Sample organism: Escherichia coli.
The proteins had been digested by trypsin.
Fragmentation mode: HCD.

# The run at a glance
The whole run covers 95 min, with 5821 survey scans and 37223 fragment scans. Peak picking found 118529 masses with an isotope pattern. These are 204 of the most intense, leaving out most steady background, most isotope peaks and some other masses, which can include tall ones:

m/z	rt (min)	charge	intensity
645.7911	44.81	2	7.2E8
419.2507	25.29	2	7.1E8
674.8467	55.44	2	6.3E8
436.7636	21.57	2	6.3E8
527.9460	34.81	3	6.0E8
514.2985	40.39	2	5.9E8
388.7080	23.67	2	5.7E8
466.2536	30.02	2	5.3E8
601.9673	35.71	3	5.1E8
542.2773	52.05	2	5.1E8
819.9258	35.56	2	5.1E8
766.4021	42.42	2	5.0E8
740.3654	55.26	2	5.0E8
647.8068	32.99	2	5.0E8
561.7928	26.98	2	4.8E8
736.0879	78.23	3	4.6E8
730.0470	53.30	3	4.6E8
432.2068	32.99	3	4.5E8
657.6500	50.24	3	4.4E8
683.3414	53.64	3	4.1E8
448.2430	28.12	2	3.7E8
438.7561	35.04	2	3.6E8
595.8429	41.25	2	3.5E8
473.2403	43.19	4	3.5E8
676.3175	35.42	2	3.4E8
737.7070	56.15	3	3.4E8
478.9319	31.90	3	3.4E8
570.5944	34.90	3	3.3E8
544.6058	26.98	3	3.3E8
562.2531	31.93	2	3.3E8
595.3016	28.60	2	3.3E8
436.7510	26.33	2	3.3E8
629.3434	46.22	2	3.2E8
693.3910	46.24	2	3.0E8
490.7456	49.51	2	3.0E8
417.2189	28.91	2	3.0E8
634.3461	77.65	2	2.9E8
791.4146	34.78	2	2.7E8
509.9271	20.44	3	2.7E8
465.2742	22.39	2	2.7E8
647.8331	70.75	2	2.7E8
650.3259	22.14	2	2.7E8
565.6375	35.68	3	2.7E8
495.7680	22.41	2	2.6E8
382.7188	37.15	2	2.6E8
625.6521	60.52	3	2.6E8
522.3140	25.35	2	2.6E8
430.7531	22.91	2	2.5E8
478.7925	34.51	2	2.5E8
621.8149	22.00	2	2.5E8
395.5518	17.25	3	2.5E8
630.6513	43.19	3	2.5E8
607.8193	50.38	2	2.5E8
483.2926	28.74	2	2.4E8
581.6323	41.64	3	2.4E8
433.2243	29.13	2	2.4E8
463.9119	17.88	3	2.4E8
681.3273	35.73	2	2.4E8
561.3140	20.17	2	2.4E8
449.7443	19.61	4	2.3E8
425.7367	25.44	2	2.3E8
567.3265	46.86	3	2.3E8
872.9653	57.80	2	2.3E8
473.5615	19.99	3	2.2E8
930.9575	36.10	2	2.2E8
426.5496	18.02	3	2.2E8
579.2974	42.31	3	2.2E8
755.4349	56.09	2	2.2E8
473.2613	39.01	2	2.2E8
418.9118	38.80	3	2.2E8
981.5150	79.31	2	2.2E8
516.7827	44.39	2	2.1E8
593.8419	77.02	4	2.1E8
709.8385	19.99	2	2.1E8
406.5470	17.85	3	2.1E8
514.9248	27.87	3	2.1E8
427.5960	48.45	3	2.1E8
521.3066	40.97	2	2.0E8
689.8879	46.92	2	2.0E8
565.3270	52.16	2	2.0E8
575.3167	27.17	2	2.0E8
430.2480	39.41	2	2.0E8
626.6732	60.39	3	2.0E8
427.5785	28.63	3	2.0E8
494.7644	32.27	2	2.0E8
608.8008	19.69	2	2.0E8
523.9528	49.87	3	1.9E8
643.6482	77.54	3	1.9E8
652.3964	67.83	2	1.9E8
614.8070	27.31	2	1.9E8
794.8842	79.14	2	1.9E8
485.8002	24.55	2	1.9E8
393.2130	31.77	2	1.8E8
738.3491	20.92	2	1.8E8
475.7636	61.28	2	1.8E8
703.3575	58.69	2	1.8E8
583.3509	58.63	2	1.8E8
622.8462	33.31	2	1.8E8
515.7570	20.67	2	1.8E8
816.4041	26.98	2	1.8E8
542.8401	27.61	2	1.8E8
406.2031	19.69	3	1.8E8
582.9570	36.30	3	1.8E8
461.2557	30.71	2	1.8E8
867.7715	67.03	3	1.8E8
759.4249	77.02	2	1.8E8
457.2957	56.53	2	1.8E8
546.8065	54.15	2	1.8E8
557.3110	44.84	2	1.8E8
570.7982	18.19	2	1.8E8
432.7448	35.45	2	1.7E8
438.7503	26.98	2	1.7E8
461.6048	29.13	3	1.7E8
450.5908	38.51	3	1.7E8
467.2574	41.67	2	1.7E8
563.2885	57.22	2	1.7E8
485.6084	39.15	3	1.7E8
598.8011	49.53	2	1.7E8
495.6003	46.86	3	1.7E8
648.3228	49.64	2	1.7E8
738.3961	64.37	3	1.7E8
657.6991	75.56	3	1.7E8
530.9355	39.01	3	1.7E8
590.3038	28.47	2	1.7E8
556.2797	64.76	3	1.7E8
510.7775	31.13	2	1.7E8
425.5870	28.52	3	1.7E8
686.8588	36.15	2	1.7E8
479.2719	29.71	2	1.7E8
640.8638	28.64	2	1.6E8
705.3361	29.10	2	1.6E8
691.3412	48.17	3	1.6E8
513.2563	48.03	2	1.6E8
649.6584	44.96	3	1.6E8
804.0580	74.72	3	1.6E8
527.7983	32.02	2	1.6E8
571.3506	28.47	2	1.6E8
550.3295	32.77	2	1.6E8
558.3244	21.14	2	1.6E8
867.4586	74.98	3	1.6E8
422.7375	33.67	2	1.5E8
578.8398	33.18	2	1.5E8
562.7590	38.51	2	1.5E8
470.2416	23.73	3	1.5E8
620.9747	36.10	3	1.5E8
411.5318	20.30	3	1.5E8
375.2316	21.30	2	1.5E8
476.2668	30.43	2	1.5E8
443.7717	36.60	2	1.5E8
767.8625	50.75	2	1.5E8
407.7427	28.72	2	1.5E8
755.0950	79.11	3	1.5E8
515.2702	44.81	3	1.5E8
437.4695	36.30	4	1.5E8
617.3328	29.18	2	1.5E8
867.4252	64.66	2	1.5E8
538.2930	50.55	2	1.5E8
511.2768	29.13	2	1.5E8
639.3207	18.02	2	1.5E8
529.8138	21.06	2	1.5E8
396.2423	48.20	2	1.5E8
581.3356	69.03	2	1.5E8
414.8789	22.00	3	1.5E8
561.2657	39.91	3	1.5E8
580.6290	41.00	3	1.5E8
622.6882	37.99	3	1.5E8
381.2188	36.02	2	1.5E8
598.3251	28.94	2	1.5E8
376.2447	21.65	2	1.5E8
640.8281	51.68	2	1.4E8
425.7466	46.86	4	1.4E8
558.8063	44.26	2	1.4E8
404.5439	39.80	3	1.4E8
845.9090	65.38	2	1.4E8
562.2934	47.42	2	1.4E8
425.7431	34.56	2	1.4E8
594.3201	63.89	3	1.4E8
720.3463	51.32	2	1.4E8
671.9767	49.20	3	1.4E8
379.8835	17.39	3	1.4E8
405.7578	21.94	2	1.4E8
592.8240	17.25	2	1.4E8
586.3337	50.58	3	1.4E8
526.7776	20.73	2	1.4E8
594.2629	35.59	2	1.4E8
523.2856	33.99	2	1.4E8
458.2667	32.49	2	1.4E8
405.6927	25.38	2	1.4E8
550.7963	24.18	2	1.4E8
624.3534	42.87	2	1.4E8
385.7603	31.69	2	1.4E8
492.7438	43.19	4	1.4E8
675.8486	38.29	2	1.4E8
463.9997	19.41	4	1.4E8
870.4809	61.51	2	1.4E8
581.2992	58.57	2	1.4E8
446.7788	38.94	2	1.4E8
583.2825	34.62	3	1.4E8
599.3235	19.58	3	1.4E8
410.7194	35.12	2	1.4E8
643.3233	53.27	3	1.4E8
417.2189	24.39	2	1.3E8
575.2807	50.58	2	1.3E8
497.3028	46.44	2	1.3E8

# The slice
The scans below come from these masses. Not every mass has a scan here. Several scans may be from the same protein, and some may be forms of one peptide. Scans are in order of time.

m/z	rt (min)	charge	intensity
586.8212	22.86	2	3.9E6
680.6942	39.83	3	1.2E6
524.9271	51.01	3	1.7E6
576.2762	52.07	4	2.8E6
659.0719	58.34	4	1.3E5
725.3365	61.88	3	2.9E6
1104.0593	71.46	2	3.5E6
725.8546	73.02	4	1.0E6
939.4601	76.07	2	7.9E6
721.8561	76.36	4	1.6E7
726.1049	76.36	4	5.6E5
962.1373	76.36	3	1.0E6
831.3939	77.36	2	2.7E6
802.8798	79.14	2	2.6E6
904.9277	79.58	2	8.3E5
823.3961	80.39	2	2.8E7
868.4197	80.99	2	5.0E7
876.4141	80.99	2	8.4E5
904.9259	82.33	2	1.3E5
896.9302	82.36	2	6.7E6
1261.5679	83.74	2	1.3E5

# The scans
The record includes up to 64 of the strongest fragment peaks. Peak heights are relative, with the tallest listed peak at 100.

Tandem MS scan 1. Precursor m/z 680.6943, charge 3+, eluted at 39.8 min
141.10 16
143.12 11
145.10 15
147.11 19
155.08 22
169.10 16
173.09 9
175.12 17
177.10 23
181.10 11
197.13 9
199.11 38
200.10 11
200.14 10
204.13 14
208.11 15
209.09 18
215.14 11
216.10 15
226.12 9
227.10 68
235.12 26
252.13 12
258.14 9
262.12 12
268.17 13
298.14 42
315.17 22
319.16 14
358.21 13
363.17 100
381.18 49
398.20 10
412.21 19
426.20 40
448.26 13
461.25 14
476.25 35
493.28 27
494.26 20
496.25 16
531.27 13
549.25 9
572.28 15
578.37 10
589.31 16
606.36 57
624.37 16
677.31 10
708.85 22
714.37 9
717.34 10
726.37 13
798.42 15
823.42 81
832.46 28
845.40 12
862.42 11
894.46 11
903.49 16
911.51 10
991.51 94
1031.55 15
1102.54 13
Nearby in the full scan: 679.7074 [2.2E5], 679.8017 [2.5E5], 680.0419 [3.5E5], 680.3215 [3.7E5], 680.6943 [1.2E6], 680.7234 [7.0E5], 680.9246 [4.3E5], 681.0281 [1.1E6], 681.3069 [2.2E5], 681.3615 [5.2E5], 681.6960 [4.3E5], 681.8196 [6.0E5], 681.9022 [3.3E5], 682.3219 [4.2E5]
Labelled peaks: {"991.51": "y8", "823.42": "y6", "227.10": "int PE", "606.36": "b6-H2O", "381.18": "b4-NH3", "298.14": "int PEA", "426.20": "int PEAQ", "199.11": "int PE-CO", "832.46": "b8-H2O", "493.28": "b5-H2O", "235.12": "int PH", "708.85": "y12++", "155.08": "int AT-H2O", "494.26": "b5-NH3", "412.21": "y6++", "147.11": "y1", "209.09": "b2-NH3", "624.37": "b6", "496.25": "y8++", "903.49": "b9-H2O", "141.10": "int PA-CO", "589.31": "y4", "169.10": "int PA", "1031.55": "b10-H2O", "208.11": "b2-H2O", "145.10": "int AT-CO", "572.28": "y4-NH3", "461.25": "y3", "531.27": "int PAPHQ", "726.37": "y5", "1102.54": "y9-NH3", "200.10": "int AQ", "894.46": "y7", "215.14": "int TL", "717.34": "int PAPHQW", "398.20": "b4", "677.31": "int PHQWQ", "549.25": "int PHQW", "226.12": "b2", "258.14": "y2-NH3", "197.13": "int TL-H2O", "173.09": "int AT"}
Best hit: QPATLIPEAQPAPHQWQK
Reliability: 0.99
Runners-up: none

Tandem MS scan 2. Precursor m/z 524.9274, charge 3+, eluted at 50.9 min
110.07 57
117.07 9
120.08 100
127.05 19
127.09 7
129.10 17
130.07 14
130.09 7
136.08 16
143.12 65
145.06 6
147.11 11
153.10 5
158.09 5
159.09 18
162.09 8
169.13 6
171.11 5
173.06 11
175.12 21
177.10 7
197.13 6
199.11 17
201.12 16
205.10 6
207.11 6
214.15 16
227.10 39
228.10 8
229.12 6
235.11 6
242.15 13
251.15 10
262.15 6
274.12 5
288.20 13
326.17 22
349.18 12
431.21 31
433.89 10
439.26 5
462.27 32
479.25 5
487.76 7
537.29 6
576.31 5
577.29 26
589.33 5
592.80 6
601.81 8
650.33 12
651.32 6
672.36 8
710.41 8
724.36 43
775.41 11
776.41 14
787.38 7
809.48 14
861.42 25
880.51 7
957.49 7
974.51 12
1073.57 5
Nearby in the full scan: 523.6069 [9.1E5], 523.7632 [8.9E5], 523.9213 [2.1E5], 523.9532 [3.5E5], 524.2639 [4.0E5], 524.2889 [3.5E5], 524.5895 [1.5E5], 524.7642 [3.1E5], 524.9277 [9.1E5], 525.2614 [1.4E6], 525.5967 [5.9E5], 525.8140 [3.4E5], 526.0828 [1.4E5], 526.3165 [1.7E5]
Labelled peaks: {"120.08": "immonium F", "110.07": "immonium H", "724.36": "y6", "227.10": "int PE", "462.27": "y4", "431.21": "y7++", "577.29": "y5", "861.42": "y7", "326.17": "int PEV", "175.12": "y1", "199.11": "int TP", "201.12": "int IS", "974.51": "y8", "349.18": "y3", "650.33": "y11++", "173.06": "b2", "251.15": "int LH", "433.89": "y11+++", "601.81": "y10++", "487.76": "y8++", "262.15": "y2", "229.12": "int EV", "592.80": "y10-H2O++", "537.29": "y9++", "145.06": "a2", "171.11": "int TP-CO", "158.09": "y1-NH3", "1073.57": "y9", "439.26": "int PEVL", "576.31": "int PEVLH"}
Best hit: GDTPEVLHFDISSR
Reliability: 0.99
Runners-up: none

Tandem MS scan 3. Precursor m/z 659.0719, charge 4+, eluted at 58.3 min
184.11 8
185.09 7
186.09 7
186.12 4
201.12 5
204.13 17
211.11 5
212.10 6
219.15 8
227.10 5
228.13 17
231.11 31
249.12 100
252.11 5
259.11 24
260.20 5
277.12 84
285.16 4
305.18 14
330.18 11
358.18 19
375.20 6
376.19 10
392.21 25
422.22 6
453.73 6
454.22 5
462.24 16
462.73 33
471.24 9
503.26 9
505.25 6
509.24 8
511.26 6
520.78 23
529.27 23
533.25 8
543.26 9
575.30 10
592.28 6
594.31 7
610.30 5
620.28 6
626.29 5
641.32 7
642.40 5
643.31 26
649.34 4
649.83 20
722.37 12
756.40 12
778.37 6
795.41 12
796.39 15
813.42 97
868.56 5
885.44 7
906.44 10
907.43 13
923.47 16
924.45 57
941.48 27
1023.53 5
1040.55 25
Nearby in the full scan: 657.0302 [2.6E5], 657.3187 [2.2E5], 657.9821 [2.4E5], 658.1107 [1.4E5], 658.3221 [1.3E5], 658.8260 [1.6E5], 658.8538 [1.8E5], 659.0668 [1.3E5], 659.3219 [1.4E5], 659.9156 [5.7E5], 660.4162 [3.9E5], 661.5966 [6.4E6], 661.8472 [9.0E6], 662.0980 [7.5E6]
Labelled peaks: none
Best hit: unassigned

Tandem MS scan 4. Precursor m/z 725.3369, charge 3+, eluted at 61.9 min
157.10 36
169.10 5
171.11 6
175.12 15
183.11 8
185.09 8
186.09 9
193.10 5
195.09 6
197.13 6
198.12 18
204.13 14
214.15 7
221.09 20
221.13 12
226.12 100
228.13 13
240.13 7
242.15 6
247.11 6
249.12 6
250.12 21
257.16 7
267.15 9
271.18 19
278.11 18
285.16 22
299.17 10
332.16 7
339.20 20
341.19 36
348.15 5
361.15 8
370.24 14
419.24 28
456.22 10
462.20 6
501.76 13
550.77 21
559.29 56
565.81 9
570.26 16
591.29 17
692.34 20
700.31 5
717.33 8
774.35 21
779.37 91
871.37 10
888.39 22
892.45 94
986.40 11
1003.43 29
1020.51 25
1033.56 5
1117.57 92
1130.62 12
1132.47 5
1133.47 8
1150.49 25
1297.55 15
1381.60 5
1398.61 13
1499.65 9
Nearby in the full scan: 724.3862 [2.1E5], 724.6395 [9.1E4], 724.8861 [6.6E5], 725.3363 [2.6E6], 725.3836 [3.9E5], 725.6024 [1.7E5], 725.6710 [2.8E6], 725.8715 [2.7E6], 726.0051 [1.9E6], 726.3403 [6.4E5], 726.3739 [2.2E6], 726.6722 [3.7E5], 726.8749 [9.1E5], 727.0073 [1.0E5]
Labelled peaks: {"341.19": "y3", "157.10": "b2", "1150.49": "y10", "285.16": "b4", "888.39": "y8", "774.35": "y7", "570.26": "y5", "1297.55": "y11", "204.13": "y2", "228.13": "b3", "1398.61": "y12", "986.40": "y9-NH3", "299.17": "int GAGI", "456.22": "y4", "871.37": "y8-NH3", "267.15": "b4-H2O", "186.09": "int GAG", "1499.65": "y13", "717.33": "y6", "1133.47": "y10-NH3", "257.16": "a4", "242.15": "int AGI"}
Best hit: VGAGINYTTFFDNGFNDHGK
Reliability: 0.99
Runners-up: none

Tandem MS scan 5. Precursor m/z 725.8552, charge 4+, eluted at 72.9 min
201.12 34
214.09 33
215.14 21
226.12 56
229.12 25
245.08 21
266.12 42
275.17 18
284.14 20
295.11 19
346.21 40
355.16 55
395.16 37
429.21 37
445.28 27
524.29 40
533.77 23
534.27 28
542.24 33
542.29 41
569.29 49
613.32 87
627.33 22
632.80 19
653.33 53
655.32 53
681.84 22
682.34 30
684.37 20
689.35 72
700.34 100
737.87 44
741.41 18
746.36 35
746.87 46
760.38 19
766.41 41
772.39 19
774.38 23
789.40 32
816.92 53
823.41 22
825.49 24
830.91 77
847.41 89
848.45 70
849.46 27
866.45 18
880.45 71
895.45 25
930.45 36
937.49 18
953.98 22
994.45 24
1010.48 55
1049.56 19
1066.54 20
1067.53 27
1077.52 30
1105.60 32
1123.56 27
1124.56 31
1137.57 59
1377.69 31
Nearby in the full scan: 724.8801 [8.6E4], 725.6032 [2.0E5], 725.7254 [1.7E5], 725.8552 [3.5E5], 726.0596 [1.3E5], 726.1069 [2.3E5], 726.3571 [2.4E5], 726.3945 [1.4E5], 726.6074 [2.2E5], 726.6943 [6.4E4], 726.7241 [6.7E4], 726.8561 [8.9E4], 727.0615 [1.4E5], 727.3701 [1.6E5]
Labelled peaks: {"700.34": "y6", "847.41": "y7", "830.91": "b15++", "689.35": "b13++", "880.45": "b16++", "737.87": "b14++", "930.45": "y8-CH4SO", "1377.69": "b13", "1077.52": "y9-CH4SO", "994.45": "y8", "953.98": "b17++"}
Best hit: LGGAQQHDSVRLDPWVFM(+15.99)FSAGYRF
Reliability: 0.90
Runners-up: none

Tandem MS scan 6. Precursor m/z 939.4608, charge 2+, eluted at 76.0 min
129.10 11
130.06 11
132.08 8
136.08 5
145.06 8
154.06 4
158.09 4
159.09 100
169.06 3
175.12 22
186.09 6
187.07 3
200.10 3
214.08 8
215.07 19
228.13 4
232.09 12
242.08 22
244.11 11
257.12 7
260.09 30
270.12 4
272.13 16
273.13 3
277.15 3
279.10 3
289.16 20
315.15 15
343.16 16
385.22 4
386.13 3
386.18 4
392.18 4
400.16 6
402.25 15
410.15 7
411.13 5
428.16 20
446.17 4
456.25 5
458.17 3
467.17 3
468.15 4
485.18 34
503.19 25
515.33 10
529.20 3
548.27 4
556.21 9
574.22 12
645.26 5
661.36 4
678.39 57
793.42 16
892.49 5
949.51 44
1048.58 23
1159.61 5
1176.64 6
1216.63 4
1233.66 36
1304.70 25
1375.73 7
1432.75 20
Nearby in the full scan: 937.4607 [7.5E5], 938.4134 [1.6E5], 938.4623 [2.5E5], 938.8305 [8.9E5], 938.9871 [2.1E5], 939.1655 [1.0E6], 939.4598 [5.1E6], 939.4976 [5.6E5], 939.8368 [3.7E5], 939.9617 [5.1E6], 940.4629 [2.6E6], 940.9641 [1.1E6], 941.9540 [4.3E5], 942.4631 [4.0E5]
Labelled peaks: {"159.09": "immonium W", "678.39": "y5", "949.51": "y8", "1233.66": "y11", "485.18": "b4-H2O", "260.09": "b2", "503.19": "b4", "1304.70": "y12", "1048.58": "y9", "175.12": "y1", "242.08": "b2-H2O", "1432.75": "y14", "289.16": "y2", "428.16": "b3-H2O", "793.42": "y6", "315.15": "int WGA", "402.25": "y3", "232.09": "a2", "574.22": "b5", "244.11": "int WG", "515.33": "y4", "556.21": "b5-H2O", "145.06": "a1", "257.12": "int AGQ", "1375.73": "y13", "186.09": "int GQ", "1176.64": "y10", "645.26": "b6", "136.08": "immonium Y", "892.49": "y7", "1159.61": "y10-NH3", "392.18": "int DYL", "385.22": "y3-NH3", "661.36": "y5-NH3", "446.17": "b3", "228.13": "int QV", "386.18": "int WGAA", "1216.63": "y11-NH3", "158.09": "y1-NH3", "200.10": "int GAA", "279.10": "int DY", "277.15": "int YL"}
Best hit: (+57.02)-DSWGAAGQVGVDYLINR
Reliability: 0.60
Runners-up: D(+57.02)SWGAAGQVGVDYLINR, 0.05; anything else, 0.35

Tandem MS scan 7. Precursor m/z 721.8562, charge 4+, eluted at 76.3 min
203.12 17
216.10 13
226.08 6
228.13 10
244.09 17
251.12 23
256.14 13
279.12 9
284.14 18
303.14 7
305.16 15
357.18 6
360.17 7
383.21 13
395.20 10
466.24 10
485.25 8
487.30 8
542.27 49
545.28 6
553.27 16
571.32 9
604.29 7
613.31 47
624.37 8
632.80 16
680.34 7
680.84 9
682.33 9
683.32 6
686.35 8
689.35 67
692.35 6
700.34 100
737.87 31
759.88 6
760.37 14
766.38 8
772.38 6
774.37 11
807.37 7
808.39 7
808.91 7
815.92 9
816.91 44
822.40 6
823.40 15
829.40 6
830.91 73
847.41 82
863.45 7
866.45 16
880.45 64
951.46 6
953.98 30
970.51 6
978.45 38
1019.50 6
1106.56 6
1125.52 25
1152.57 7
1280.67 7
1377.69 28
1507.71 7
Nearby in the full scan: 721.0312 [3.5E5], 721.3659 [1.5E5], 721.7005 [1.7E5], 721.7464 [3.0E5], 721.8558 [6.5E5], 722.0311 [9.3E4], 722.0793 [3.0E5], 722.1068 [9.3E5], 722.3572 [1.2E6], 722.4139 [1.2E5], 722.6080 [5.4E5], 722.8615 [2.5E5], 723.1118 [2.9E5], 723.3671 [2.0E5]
Compared with scan 5, this peptide measures about 16.00 Da lighter. Shared peaks include scan 5's b13, b13++, b14++, b15++, b16++, b17++, y6 and y7. Moved by the same mass: that scan's y8 to 978.45.
Labelled peaks: {"700.34": "y6", "847.41": "y7", "830.91": "b15++", "689.35": "b13++", "880.45": "b16++", "542.27": "y4", "613.31": "y5", "978.45": "y8", "737.87": "b14++", "953.98": "b17++", "1377.69": "b13", "1125.52": "y9", "251.12": "int FM-CO", "284.14": "int PW", "305.16": "y2-NH3", "216.10": "int SAG", "256.14": "int PW-CO", "383.21": "int PWV", "228.13": "b3", "682.33": "y6-H2O", "680.84": "b13-NH3++", "279.12": "int FM", "485.25": "y3", "680.34": "b13-H2O++", "1507.71": "y12", "807.37": "b8", "692.35": "b7", "822.40": "b15-NH3++", "1019.50": "b18++", "683.32": "y6-NH3", "829.40": "y7-H2O"}
Best hit: LGGAQQHDSVRLDPWVFMFSAGYRF
Reliability: 0.99
Runners-up: none

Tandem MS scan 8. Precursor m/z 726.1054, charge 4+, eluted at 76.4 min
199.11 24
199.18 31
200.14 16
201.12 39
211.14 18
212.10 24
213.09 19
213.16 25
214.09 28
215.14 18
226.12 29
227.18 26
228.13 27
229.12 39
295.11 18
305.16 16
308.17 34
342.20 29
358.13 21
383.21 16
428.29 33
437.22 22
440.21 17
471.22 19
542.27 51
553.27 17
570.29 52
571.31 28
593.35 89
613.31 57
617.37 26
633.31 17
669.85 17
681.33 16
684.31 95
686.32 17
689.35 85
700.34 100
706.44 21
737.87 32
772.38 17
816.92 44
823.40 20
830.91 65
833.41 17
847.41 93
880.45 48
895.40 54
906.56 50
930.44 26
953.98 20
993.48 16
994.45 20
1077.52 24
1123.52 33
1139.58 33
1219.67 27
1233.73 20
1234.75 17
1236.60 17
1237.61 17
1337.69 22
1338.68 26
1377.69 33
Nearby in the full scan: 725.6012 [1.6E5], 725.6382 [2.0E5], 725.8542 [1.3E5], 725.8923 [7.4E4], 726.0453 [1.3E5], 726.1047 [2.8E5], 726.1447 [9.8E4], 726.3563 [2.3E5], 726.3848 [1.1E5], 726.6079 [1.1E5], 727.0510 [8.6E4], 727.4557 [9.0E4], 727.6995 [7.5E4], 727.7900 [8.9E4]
Labelled peaks: {"700.34": "y6", "847.41": "y7", "689.35": "b13++", "830.91": "b15++", "613.31": "y5", "542.27": "y4", "880.45": "b16++", "1377.69": "b13", "737.87": "b14++", "228.13": "b3", "930.44": "y8-CH4SO", "1077.52": "y9-CH4SO", "994.45": "y8", "953.98": "b17++", "200.14": "a3", "993.48": "b10", "305.16": "y2-NH3"}
Best hit: LGGAQQHDSVRLDPWVFM(+15.99)FSAGYRF isolated at M+1
Reliability: 0.90
Runners-up: none

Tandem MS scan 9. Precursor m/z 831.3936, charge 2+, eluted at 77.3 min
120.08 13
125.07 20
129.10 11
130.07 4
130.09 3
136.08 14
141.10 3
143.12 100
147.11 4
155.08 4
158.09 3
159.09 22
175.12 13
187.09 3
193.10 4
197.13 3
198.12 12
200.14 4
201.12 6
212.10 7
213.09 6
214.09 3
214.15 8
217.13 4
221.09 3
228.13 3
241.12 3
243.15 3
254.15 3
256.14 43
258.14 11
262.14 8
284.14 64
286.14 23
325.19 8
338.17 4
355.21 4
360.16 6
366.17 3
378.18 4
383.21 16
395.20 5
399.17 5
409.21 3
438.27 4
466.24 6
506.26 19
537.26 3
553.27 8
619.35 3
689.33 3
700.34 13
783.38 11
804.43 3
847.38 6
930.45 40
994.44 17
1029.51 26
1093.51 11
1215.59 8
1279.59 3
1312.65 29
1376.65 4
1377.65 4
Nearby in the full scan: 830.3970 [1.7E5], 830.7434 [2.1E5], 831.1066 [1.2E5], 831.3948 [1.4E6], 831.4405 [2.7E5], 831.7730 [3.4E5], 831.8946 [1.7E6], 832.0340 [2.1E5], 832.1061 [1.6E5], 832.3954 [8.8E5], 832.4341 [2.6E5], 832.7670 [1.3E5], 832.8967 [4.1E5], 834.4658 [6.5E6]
Labelled peaks: {"143.12": "a1", "930.45": "y8-CH4SO", "1312.65": "y11-CH4SO", "1029.51": "y9-CH4SO", "286.14": "b2", "159.09": "immonium W", "994.44": "y8", "383.21": "int PWV", "136.08": "immonium Y", "175.12": "y1", "700.34": "y6", "120.08": "immonium F", "783.38": "y7-CH4SO", "1093.51": "y9", "553.27": "y5", "1215.59": "y10-CH4SO", "466.24": "y4", "847.38": "y7", "395.20": "y3", "399.17": "int DPW", "1377.65": "y11 13C", "1376.65": "y11", "378.18": "y3-NH3", "1279.59": "y10", "158.09": "y1-NH3"}
Best hit: (+57.02)-LDPWVFM(+15.99)FSAGYR
Reliability: 0.65
Runners-up: LD(+57.02)PWVFM(+15.99)FSAGYR, 0.05; anything else, 0.30

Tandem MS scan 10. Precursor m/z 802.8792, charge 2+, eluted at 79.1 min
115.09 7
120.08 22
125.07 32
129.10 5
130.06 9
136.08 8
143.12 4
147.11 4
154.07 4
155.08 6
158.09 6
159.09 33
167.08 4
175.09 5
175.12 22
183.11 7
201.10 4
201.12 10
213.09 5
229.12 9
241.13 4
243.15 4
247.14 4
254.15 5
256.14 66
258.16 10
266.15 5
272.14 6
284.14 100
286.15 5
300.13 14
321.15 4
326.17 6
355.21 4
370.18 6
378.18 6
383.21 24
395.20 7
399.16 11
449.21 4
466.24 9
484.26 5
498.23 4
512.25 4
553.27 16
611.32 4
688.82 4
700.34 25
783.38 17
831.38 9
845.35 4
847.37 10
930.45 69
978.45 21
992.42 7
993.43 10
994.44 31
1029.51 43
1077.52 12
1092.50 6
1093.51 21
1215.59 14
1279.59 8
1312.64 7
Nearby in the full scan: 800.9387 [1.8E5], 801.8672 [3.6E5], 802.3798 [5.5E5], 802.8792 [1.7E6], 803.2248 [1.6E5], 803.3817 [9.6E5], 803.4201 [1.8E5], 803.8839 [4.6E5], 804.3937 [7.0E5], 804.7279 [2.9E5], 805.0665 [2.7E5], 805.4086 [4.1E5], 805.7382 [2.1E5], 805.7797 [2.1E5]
Labelled peaks: {"930.45": "y8-CH4SO", "1029.51": "y9-CH4SO", "159.09": "immonium W", "994.44": "y8", "700.34": "y6", "383.21": "int PWV", "175.12": "y1", "120.08": "immonium F", "1093.51": "y9", "783.38": "y7-CH4SO", "553.27": "y5", "1215.59": "y10-CH4SO", "399.16": "int DPW", "201.12": "a2", "847.37": "y7", "466.24": "y4", "229.12": "b2", "136.08": "immonium Y", "1279.59": "y10", "1312.64": "y11-CH4SO", "395.20": "y3", "158.09": "y1-NH3", "326.17": "b3", "378.18": "y3-NH3", "484.26": "a4", "611.32": "b5", "688.82": "y11++", "449.21": "y4-NH3", "321.15": "y2-NH3", "512.25": "b4", "498.23": "int DPWV"}
Best hit: LDPWVFM(+15.99)FSAGYR
Reliability: 0.99
Runners-up: none

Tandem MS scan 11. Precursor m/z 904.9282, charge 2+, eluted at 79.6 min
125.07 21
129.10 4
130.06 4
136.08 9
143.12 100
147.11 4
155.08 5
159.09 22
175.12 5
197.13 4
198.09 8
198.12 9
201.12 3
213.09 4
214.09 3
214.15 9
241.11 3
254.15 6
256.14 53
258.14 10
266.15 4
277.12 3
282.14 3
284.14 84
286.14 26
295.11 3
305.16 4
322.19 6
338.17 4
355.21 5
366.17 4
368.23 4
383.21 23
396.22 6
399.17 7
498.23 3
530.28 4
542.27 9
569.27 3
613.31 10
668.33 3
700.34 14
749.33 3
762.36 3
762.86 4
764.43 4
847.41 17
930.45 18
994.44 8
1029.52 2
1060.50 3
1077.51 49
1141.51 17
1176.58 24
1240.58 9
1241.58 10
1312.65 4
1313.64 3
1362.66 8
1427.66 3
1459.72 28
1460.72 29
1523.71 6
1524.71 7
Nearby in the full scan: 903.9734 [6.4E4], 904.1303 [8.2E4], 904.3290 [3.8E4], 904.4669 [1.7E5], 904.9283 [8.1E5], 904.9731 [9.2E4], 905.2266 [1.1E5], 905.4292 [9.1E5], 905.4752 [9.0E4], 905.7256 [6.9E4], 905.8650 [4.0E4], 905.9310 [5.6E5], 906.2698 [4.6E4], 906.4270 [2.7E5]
Relative to scan 5, this peptide measures about 1091.55 Da lighter. Recurring here: that scan's y6, y7 and y8. Moved by the same mass: scan 5's b13 to 286.14 (b2 here).
Labelled peaks: {"143.12": "a1", "1077.51": "y9-CH4SO", "1460.72": "y12-CH4SO 13C", "1459.72": "y12-CH4SO", "286.14": "b2", "1176.58": "y10-CH4SO", "383.21": "int PWV", "159.09": "immonium W", "930.45": "y8-CH4SO", "1141.51": "y9", "847.41": "y7", "700.34": "y6", "613.31": "y5", "258.14": "a2", "1241.58": "y10 13C", "1240.58": "y10", "136.08": "immonium Y", "542.27": "y4", "994.44": "y8", "1362.66": "y11-CH4SO", "1524.71": "y12 13C", "399.17": "int DPW", "322.19": "y2", "1523.71": "y12", "762.86": "y12++ 13C", "305.16": "y2-NH3", "530.28": "int PWVF", "762.36": "y12++", "569.27": "b4"}
Best hit: (+57.02)-LDPWVFM(+15.99)FSAGYRF
Reliability: 0.70
Runners-up: anything else, 0.30

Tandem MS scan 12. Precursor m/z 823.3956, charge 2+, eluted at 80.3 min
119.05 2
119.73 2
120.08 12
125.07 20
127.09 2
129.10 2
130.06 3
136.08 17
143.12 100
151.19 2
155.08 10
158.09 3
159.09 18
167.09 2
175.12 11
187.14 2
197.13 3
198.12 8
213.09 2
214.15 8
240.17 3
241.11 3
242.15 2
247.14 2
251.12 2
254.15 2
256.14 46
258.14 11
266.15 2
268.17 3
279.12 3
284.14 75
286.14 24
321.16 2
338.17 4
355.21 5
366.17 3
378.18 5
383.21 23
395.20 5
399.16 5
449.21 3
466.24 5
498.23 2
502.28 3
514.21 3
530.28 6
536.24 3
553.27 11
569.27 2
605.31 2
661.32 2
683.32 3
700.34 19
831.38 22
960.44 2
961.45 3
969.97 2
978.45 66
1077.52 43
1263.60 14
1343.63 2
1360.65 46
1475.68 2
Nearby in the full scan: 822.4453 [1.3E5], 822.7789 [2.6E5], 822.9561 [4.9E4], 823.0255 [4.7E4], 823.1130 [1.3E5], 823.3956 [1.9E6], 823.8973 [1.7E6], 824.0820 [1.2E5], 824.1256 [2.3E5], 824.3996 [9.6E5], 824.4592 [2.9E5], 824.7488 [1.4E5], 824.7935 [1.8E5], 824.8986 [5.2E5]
Against scan 10, this peptide measures about 41.03 Da heavier. Recurring here: that scan's y1, y3, y4, y5 and y6.
Labelled peaks: {"143.12": "a1", "284.14": "int PW", "978.45": "y8", "256.14": "int PW-CO", "1360.65": "y11", "1077.52": "y9", "286.14": "b2", "383.21": "int PWV", "831.38": "y7", "700.34": "y6", "159.09": "immonium W", "136.08": "immonium Y", "1263.60": "y10", "120.08": "immonium F", "175.12": "y1", "553.27": "y5", "530.28": "int PWVF", "466.24": "y4", "399.16": "int DPW", "378.18": "y3-NH3", "395.20": "y3", "279.12": "int FM", "449.21": "y4-NH3", "158.09": "y1-NH3", "536.24": "y5-NH3", "683.32": "y6-NH3", "247.14": "int VF", "321.16": "y2-NH3", "251.12": "int FM-CO", "1475.68": "y12", "213.09": "int DP", "498.23": "int DPWV", "1343.63": "y11-NH3", "960.44": "y8-H2O", "569.27": "b4", "661.32": "int PWVFM"}
Best hit: (+57.02)-LDPWVFMFSAGYR
Reliability: 0.85
Runners-up: anything else, 0.15

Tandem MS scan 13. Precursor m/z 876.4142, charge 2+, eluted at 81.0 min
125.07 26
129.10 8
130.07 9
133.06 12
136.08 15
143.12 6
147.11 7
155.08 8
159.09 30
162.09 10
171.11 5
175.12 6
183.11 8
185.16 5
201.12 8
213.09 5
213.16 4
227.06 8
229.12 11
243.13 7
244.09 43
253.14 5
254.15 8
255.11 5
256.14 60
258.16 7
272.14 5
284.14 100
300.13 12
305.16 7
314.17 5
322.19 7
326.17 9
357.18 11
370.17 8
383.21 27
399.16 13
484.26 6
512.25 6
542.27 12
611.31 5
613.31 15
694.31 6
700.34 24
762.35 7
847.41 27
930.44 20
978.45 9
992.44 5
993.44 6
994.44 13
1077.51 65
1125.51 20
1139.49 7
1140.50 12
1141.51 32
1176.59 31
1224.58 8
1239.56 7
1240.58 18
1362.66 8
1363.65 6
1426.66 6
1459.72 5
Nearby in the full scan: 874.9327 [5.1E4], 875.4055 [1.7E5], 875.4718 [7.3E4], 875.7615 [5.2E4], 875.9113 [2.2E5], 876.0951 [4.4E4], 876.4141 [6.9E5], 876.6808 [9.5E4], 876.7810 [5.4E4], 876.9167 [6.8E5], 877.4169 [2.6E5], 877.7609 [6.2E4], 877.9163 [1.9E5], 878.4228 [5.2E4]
Against scan 10, the neutral mass is about 147.07 Da heavier. The peaks in common include that scan's b2, b3, b4 and b5. Shifted by that mass: that scan's y1 to 322.19 (y2 here), y3 to 542.27 (y4 here), y4 to 613.31 (y5 here), y5 to 700.34 (y6 here), y6 to 847.41 (y7 here).
Labelled peaks: {"1077.51": "y9-CH4SO", "1141.51": "y9", "1176.59": "y10-CH4SO", "159.09": "immonium W", "847.41": "y7", "383.21": "int PWV", "700.34": "y6", "930.44": "y8-CH4SO", "1240.58": "y10", "136.08": "immonium Y", "613.31": "y5", "994.44": "y8", "542.27": "y4", "229.12": "b2", "326.17": "b3", "201.12": "a2", "1362.66": "y11-CH4SO", "762.35": "y12++", "322.19": "y2", "305.16": "y2-NH3", "484.26": "a4", "512.25": "b4", "1426.66": "y11", "611.31": "b5", "1459.72": "y12-CH4SO"}
Best hit: LDPWVFM(+15.99)FSAGYRF
Reliability: 0.99
Runners-up: none

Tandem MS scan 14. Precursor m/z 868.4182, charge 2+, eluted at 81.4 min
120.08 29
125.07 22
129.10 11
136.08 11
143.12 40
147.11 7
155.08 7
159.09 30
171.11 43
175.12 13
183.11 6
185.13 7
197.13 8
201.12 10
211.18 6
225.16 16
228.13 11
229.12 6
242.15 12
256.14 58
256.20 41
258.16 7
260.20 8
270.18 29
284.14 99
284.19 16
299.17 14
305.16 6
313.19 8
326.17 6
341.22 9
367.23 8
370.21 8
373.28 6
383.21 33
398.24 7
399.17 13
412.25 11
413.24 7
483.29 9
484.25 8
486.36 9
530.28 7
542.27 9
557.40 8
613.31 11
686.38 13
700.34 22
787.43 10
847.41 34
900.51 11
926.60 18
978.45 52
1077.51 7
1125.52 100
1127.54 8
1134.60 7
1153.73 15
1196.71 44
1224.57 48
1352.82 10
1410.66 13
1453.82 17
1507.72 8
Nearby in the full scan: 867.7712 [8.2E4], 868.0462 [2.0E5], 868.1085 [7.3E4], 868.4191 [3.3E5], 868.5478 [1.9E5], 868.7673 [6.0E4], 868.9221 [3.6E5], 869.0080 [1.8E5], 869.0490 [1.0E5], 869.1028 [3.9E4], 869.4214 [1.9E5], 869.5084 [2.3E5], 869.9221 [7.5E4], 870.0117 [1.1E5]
Relative to scan 13, the neutral mass is about 15.99 Da lighter. Recurring here: scan 13's b2, b3, y4, y5, y6 and y7. Moved by the same mass: scan 13's y8 to 978.45, y9 to 1125.52, y11 to 1410.66.
Labelled peaks: {"1125.52": "y9", "978.45": "y8", "847.41": "y7", "383.21": "int PWV", "159.09": "immonium W", "120.08": "immonium F", "700.34": "y6", "1410.66": "y11", "399.17": "int DPW", "136.08": "immonium Y", "613.31": "y5", "201.12": "a2", "542.27": "y4", "1507.72": "y12", "530.28": "int PWVF", "305.16": "y2-NH3", "326.17": "b3", "229.12": "b2"}
Best hit: LDPWVFMFSAGYRF
Reliability: 0.99
Runners-up: none

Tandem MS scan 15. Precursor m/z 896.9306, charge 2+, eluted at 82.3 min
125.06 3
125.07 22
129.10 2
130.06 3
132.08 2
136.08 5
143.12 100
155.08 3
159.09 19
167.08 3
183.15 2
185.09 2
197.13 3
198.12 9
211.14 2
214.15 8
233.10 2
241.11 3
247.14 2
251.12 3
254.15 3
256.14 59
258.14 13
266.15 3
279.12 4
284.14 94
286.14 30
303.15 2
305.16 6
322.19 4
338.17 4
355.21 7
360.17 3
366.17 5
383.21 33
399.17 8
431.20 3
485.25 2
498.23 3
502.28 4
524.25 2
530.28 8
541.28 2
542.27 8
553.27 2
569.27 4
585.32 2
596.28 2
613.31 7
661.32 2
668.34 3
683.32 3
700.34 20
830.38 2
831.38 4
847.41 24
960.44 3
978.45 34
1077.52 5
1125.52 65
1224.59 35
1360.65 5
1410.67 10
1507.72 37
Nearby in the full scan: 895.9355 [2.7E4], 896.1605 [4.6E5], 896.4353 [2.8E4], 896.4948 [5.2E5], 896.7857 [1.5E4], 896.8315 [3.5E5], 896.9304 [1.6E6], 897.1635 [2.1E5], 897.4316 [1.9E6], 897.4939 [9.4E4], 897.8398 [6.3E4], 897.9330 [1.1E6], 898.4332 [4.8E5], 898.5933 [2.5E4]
Relative to scan 14, this peptide measures about 57.02 Da heavier. The peaks in common include scan 14's y4, y5, y6, y7, y8, y9, y11 and y12. Moved by the same mass: scan 14's b2 to 286.14.
Labelled peaks: {"143.12": "a1", "284.14": "int PW", "1125.52": "y9", "256.14": "int PW-CO", "1507.72": "y12", "1224.59": "y10", "978.45": "y8", "383.21": "int PWV", "286.14": "b2", "847.41": "y7", "700.34": "y6", "159.09": "immonium W", "258.14": "a2", "1410.67": "y11", "542.27": "y4", "530.28": "int PWVF", "399.17": "int DPW", "613.31": "y5", "305.16": "y2-NH3", "136.08": "immonium Y", "322.19": "y2", "279.12": "int FM", "569.27": "b4", "498.23": "int DPWV", "668.34": "b5", "251.12": "int FM-CO", "683.32": "y6-NH3", "960.44": "y8-H2O", "247.14": "int VF", "541.28": "a4", "661.32": "int PWVFM", "596.28": "y5-NH3", "830.38": "y7-NH3", "485.25": "y3"}
Best hit: (+57.02)-LDPWVFMFSAGYRF
Reliability: 0.70
Runners-up: anything else, 0.30

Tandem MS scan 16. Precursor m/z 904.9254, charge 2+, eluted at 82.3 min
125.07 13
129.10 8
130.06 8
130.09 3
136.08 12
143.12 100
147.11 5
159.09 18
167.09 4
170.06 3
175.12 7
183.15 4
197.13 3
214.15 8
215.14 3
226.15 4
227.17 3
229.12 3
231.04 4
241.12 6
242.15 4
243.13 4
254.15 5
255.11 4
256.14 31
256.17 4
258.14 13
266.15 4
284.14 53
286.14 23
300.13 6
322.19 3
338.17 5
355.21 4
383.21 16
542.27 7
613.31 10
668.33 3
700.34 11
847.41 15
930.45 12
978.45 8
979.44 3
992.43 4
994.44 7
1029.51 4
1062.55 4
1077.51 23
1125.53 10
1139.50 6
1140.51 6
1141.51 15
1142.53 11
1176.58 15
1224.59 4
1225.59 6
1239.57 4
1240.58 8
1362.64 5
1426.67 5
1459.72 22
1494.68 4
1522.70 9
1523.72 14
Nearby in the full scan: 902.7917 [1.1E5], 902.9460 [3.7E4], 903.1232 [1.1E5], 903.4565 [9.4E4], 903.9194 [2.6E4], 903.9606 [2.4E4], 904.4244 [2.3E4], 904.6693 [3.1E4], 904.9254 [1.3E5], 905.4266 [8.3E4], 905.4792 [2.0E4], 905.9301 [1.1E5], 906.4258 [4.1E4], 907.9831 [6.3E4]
Compared with scan 13, the neutral mass is about 57.02 Da heavier. Shared peaks include that scan's y4, y5, y6, y7, y8, y9, y10 and y11. Shifted by that mass: that scan's b2 to 286.14, b5 to 668.33.
Labelled peaks: {"143.12": "a1", "284.14": "int PW", "256.14": "int PW-CO", "286.14": "b2", "1077.51": "y9-CH4SO", "159.09": "immonium W", "383.21": "int PWV", "1141.51": "y9", "847.41": "y7", "1176.58": "y10-CH4SO", "1523.72": "y12", "258.14": "a2", "136.08": "immonium Y", "930.45": "y8-CH4SO", "700.34": "y6", "613.31": "y5", "1240.58": "y10", "542.27": "y4", "994.44": "y8", "1426.67": "y11", "668.33": "b5", "322.19": "y2"}
Best hit: (+57.02)-LDPWVFM(+15.99)FSAGYRF
Reliability: 0.70
Runners-up: anything else, 0.30

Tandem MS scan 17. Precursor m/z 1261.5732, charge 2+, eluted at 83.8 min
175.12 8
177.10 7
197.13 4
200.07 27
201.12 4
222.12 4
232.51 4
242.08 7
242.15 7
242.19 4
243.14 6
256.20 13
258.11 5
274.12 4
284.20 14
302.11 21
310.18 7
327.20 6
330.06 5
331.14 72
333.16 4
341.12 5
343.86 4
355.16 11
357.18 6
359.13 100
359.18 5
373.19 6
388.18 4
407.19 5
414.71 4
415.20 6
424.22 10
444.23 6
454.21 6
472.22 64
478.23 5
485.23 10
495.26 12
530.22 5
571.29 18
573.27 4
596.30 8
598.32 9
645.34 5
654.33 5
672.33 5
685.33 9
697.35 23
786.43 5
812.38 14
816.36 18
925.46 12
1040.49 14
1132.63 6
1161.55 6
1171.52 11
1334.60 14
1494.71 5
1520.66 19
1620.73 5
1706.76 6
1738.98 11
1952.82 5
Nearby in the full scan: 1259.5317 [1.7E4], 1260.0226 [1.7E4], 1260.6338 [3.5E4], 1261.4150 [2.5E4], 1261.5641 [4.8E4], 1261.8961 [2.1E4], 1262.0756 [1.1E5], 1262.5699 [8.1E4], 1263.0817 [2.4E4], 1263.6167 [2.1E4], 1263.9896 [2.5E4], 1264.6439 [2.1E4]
Labelled peaks: {"359.13": "b2", "331.14": "a2", "472.22": "b3", "697.35": "y6", "1520.66": "y12", "571.29": "b4", "816.36": "b6", "1334.60": "y11", "812.38": "y7", "1040.49": "y9", "925.46": "y8", "495.26": "y4", "1171.52": "y10", "424.22": "y3", "685.33": "b5", "596.30": "y5", "310.18": "y2", "373.19": "int SVW", "327.20": "int LVN", "444.23": "a3", "454.21": "b3-H2O", "1706.76": "y14", "478.23": "y4-NH3", "407.19": "y3-NH3", "341.12": "b2-H2O", "388.18": "int TTAN"}
Best hit: (+57.02)-DWLVNMSVWYMDIDTTANYK
Reliability: 0.70
Runners-up: anything else, 0.30

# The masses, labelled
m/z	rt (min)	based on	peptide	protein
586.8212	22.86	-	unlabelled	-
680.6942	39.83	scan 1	QPATLIPEAQPAPHQWQK	rseA
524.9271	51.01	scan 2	GDTPEVLHFDISSR	rseA
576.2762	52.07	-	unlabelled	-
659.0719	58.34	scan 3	unlabelled	-
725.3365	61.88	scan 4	VGAGINYTTFFDNGFNDHGK	ompW
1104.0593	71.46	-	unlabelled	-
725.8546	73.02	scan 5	LGGAQQHDSVRLDPWVFM(+15.99)FSAGYRF	ompW
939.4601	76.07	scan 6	(+57.02)-DSWGAAGQVGVDYLINR (uncertain)	ompW, if the peptide is right
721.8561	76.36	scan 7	LGGAQQHDSVRLDPWVFMFSAGYRF	ompW
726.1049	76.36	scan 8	LGGAQQHDSVRLDPWVFM(+15.99)FSAGYRF isolated at M+1	ompW
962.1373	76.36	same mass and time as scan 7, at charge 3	LGGAQQHDSVRLDPWVFMFSAGYRF	ompW
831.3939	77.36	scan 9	(+57.02)-LDPWVFM(+15.99)FSAGYR (uncertain)	ompW, if the peptide is right
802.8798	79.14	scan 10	LDPWVFM(+15.99)FSAGYR	ompW
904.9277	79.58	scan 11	(+57.02)-LDPWVFM(+15.99)FSAGYRF (uncertain)	ompW, if the peptide is right
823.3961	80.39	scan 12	(+57.02)-LDPWVFMFSAGYR	ompW
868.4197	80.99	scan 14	LDPWVFMFSAGYRF	ompW
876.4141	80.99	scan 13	LDPWVFM(+15.99)FSAGYRF	ompW
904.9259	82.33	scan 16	(+57.02)-LDPWVFM(+15.99)FSAGYRF (uncertain)	ompW, if the peptide is right
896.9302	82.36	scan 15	(+57.02)-LDPWVFMFSAGYRF (uncertain)	ompW, if the peptide is right
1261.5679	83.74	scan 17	(+57.02)-DWLVNMSVWYMDIDTTANYK (uncertain)	ompW, if the peptide is right

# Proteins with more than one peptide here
- Scans 1 and 2: 2 peptides of Anti-sigma-E factor RseA (rseA, P0AFX7). These scans cover residues 45-58 and 70-87 of its 216 residues.
- Scans 4, 5, 7, 8, 10, 12, 13 and 14: 4 peptides of Outer membrane protein W (ompW, P0A915). These scans cover residues 121-140 and 188-212 of its 212 residues. Scans 6, 9, 11, 15, 16 and 17 may belong here too.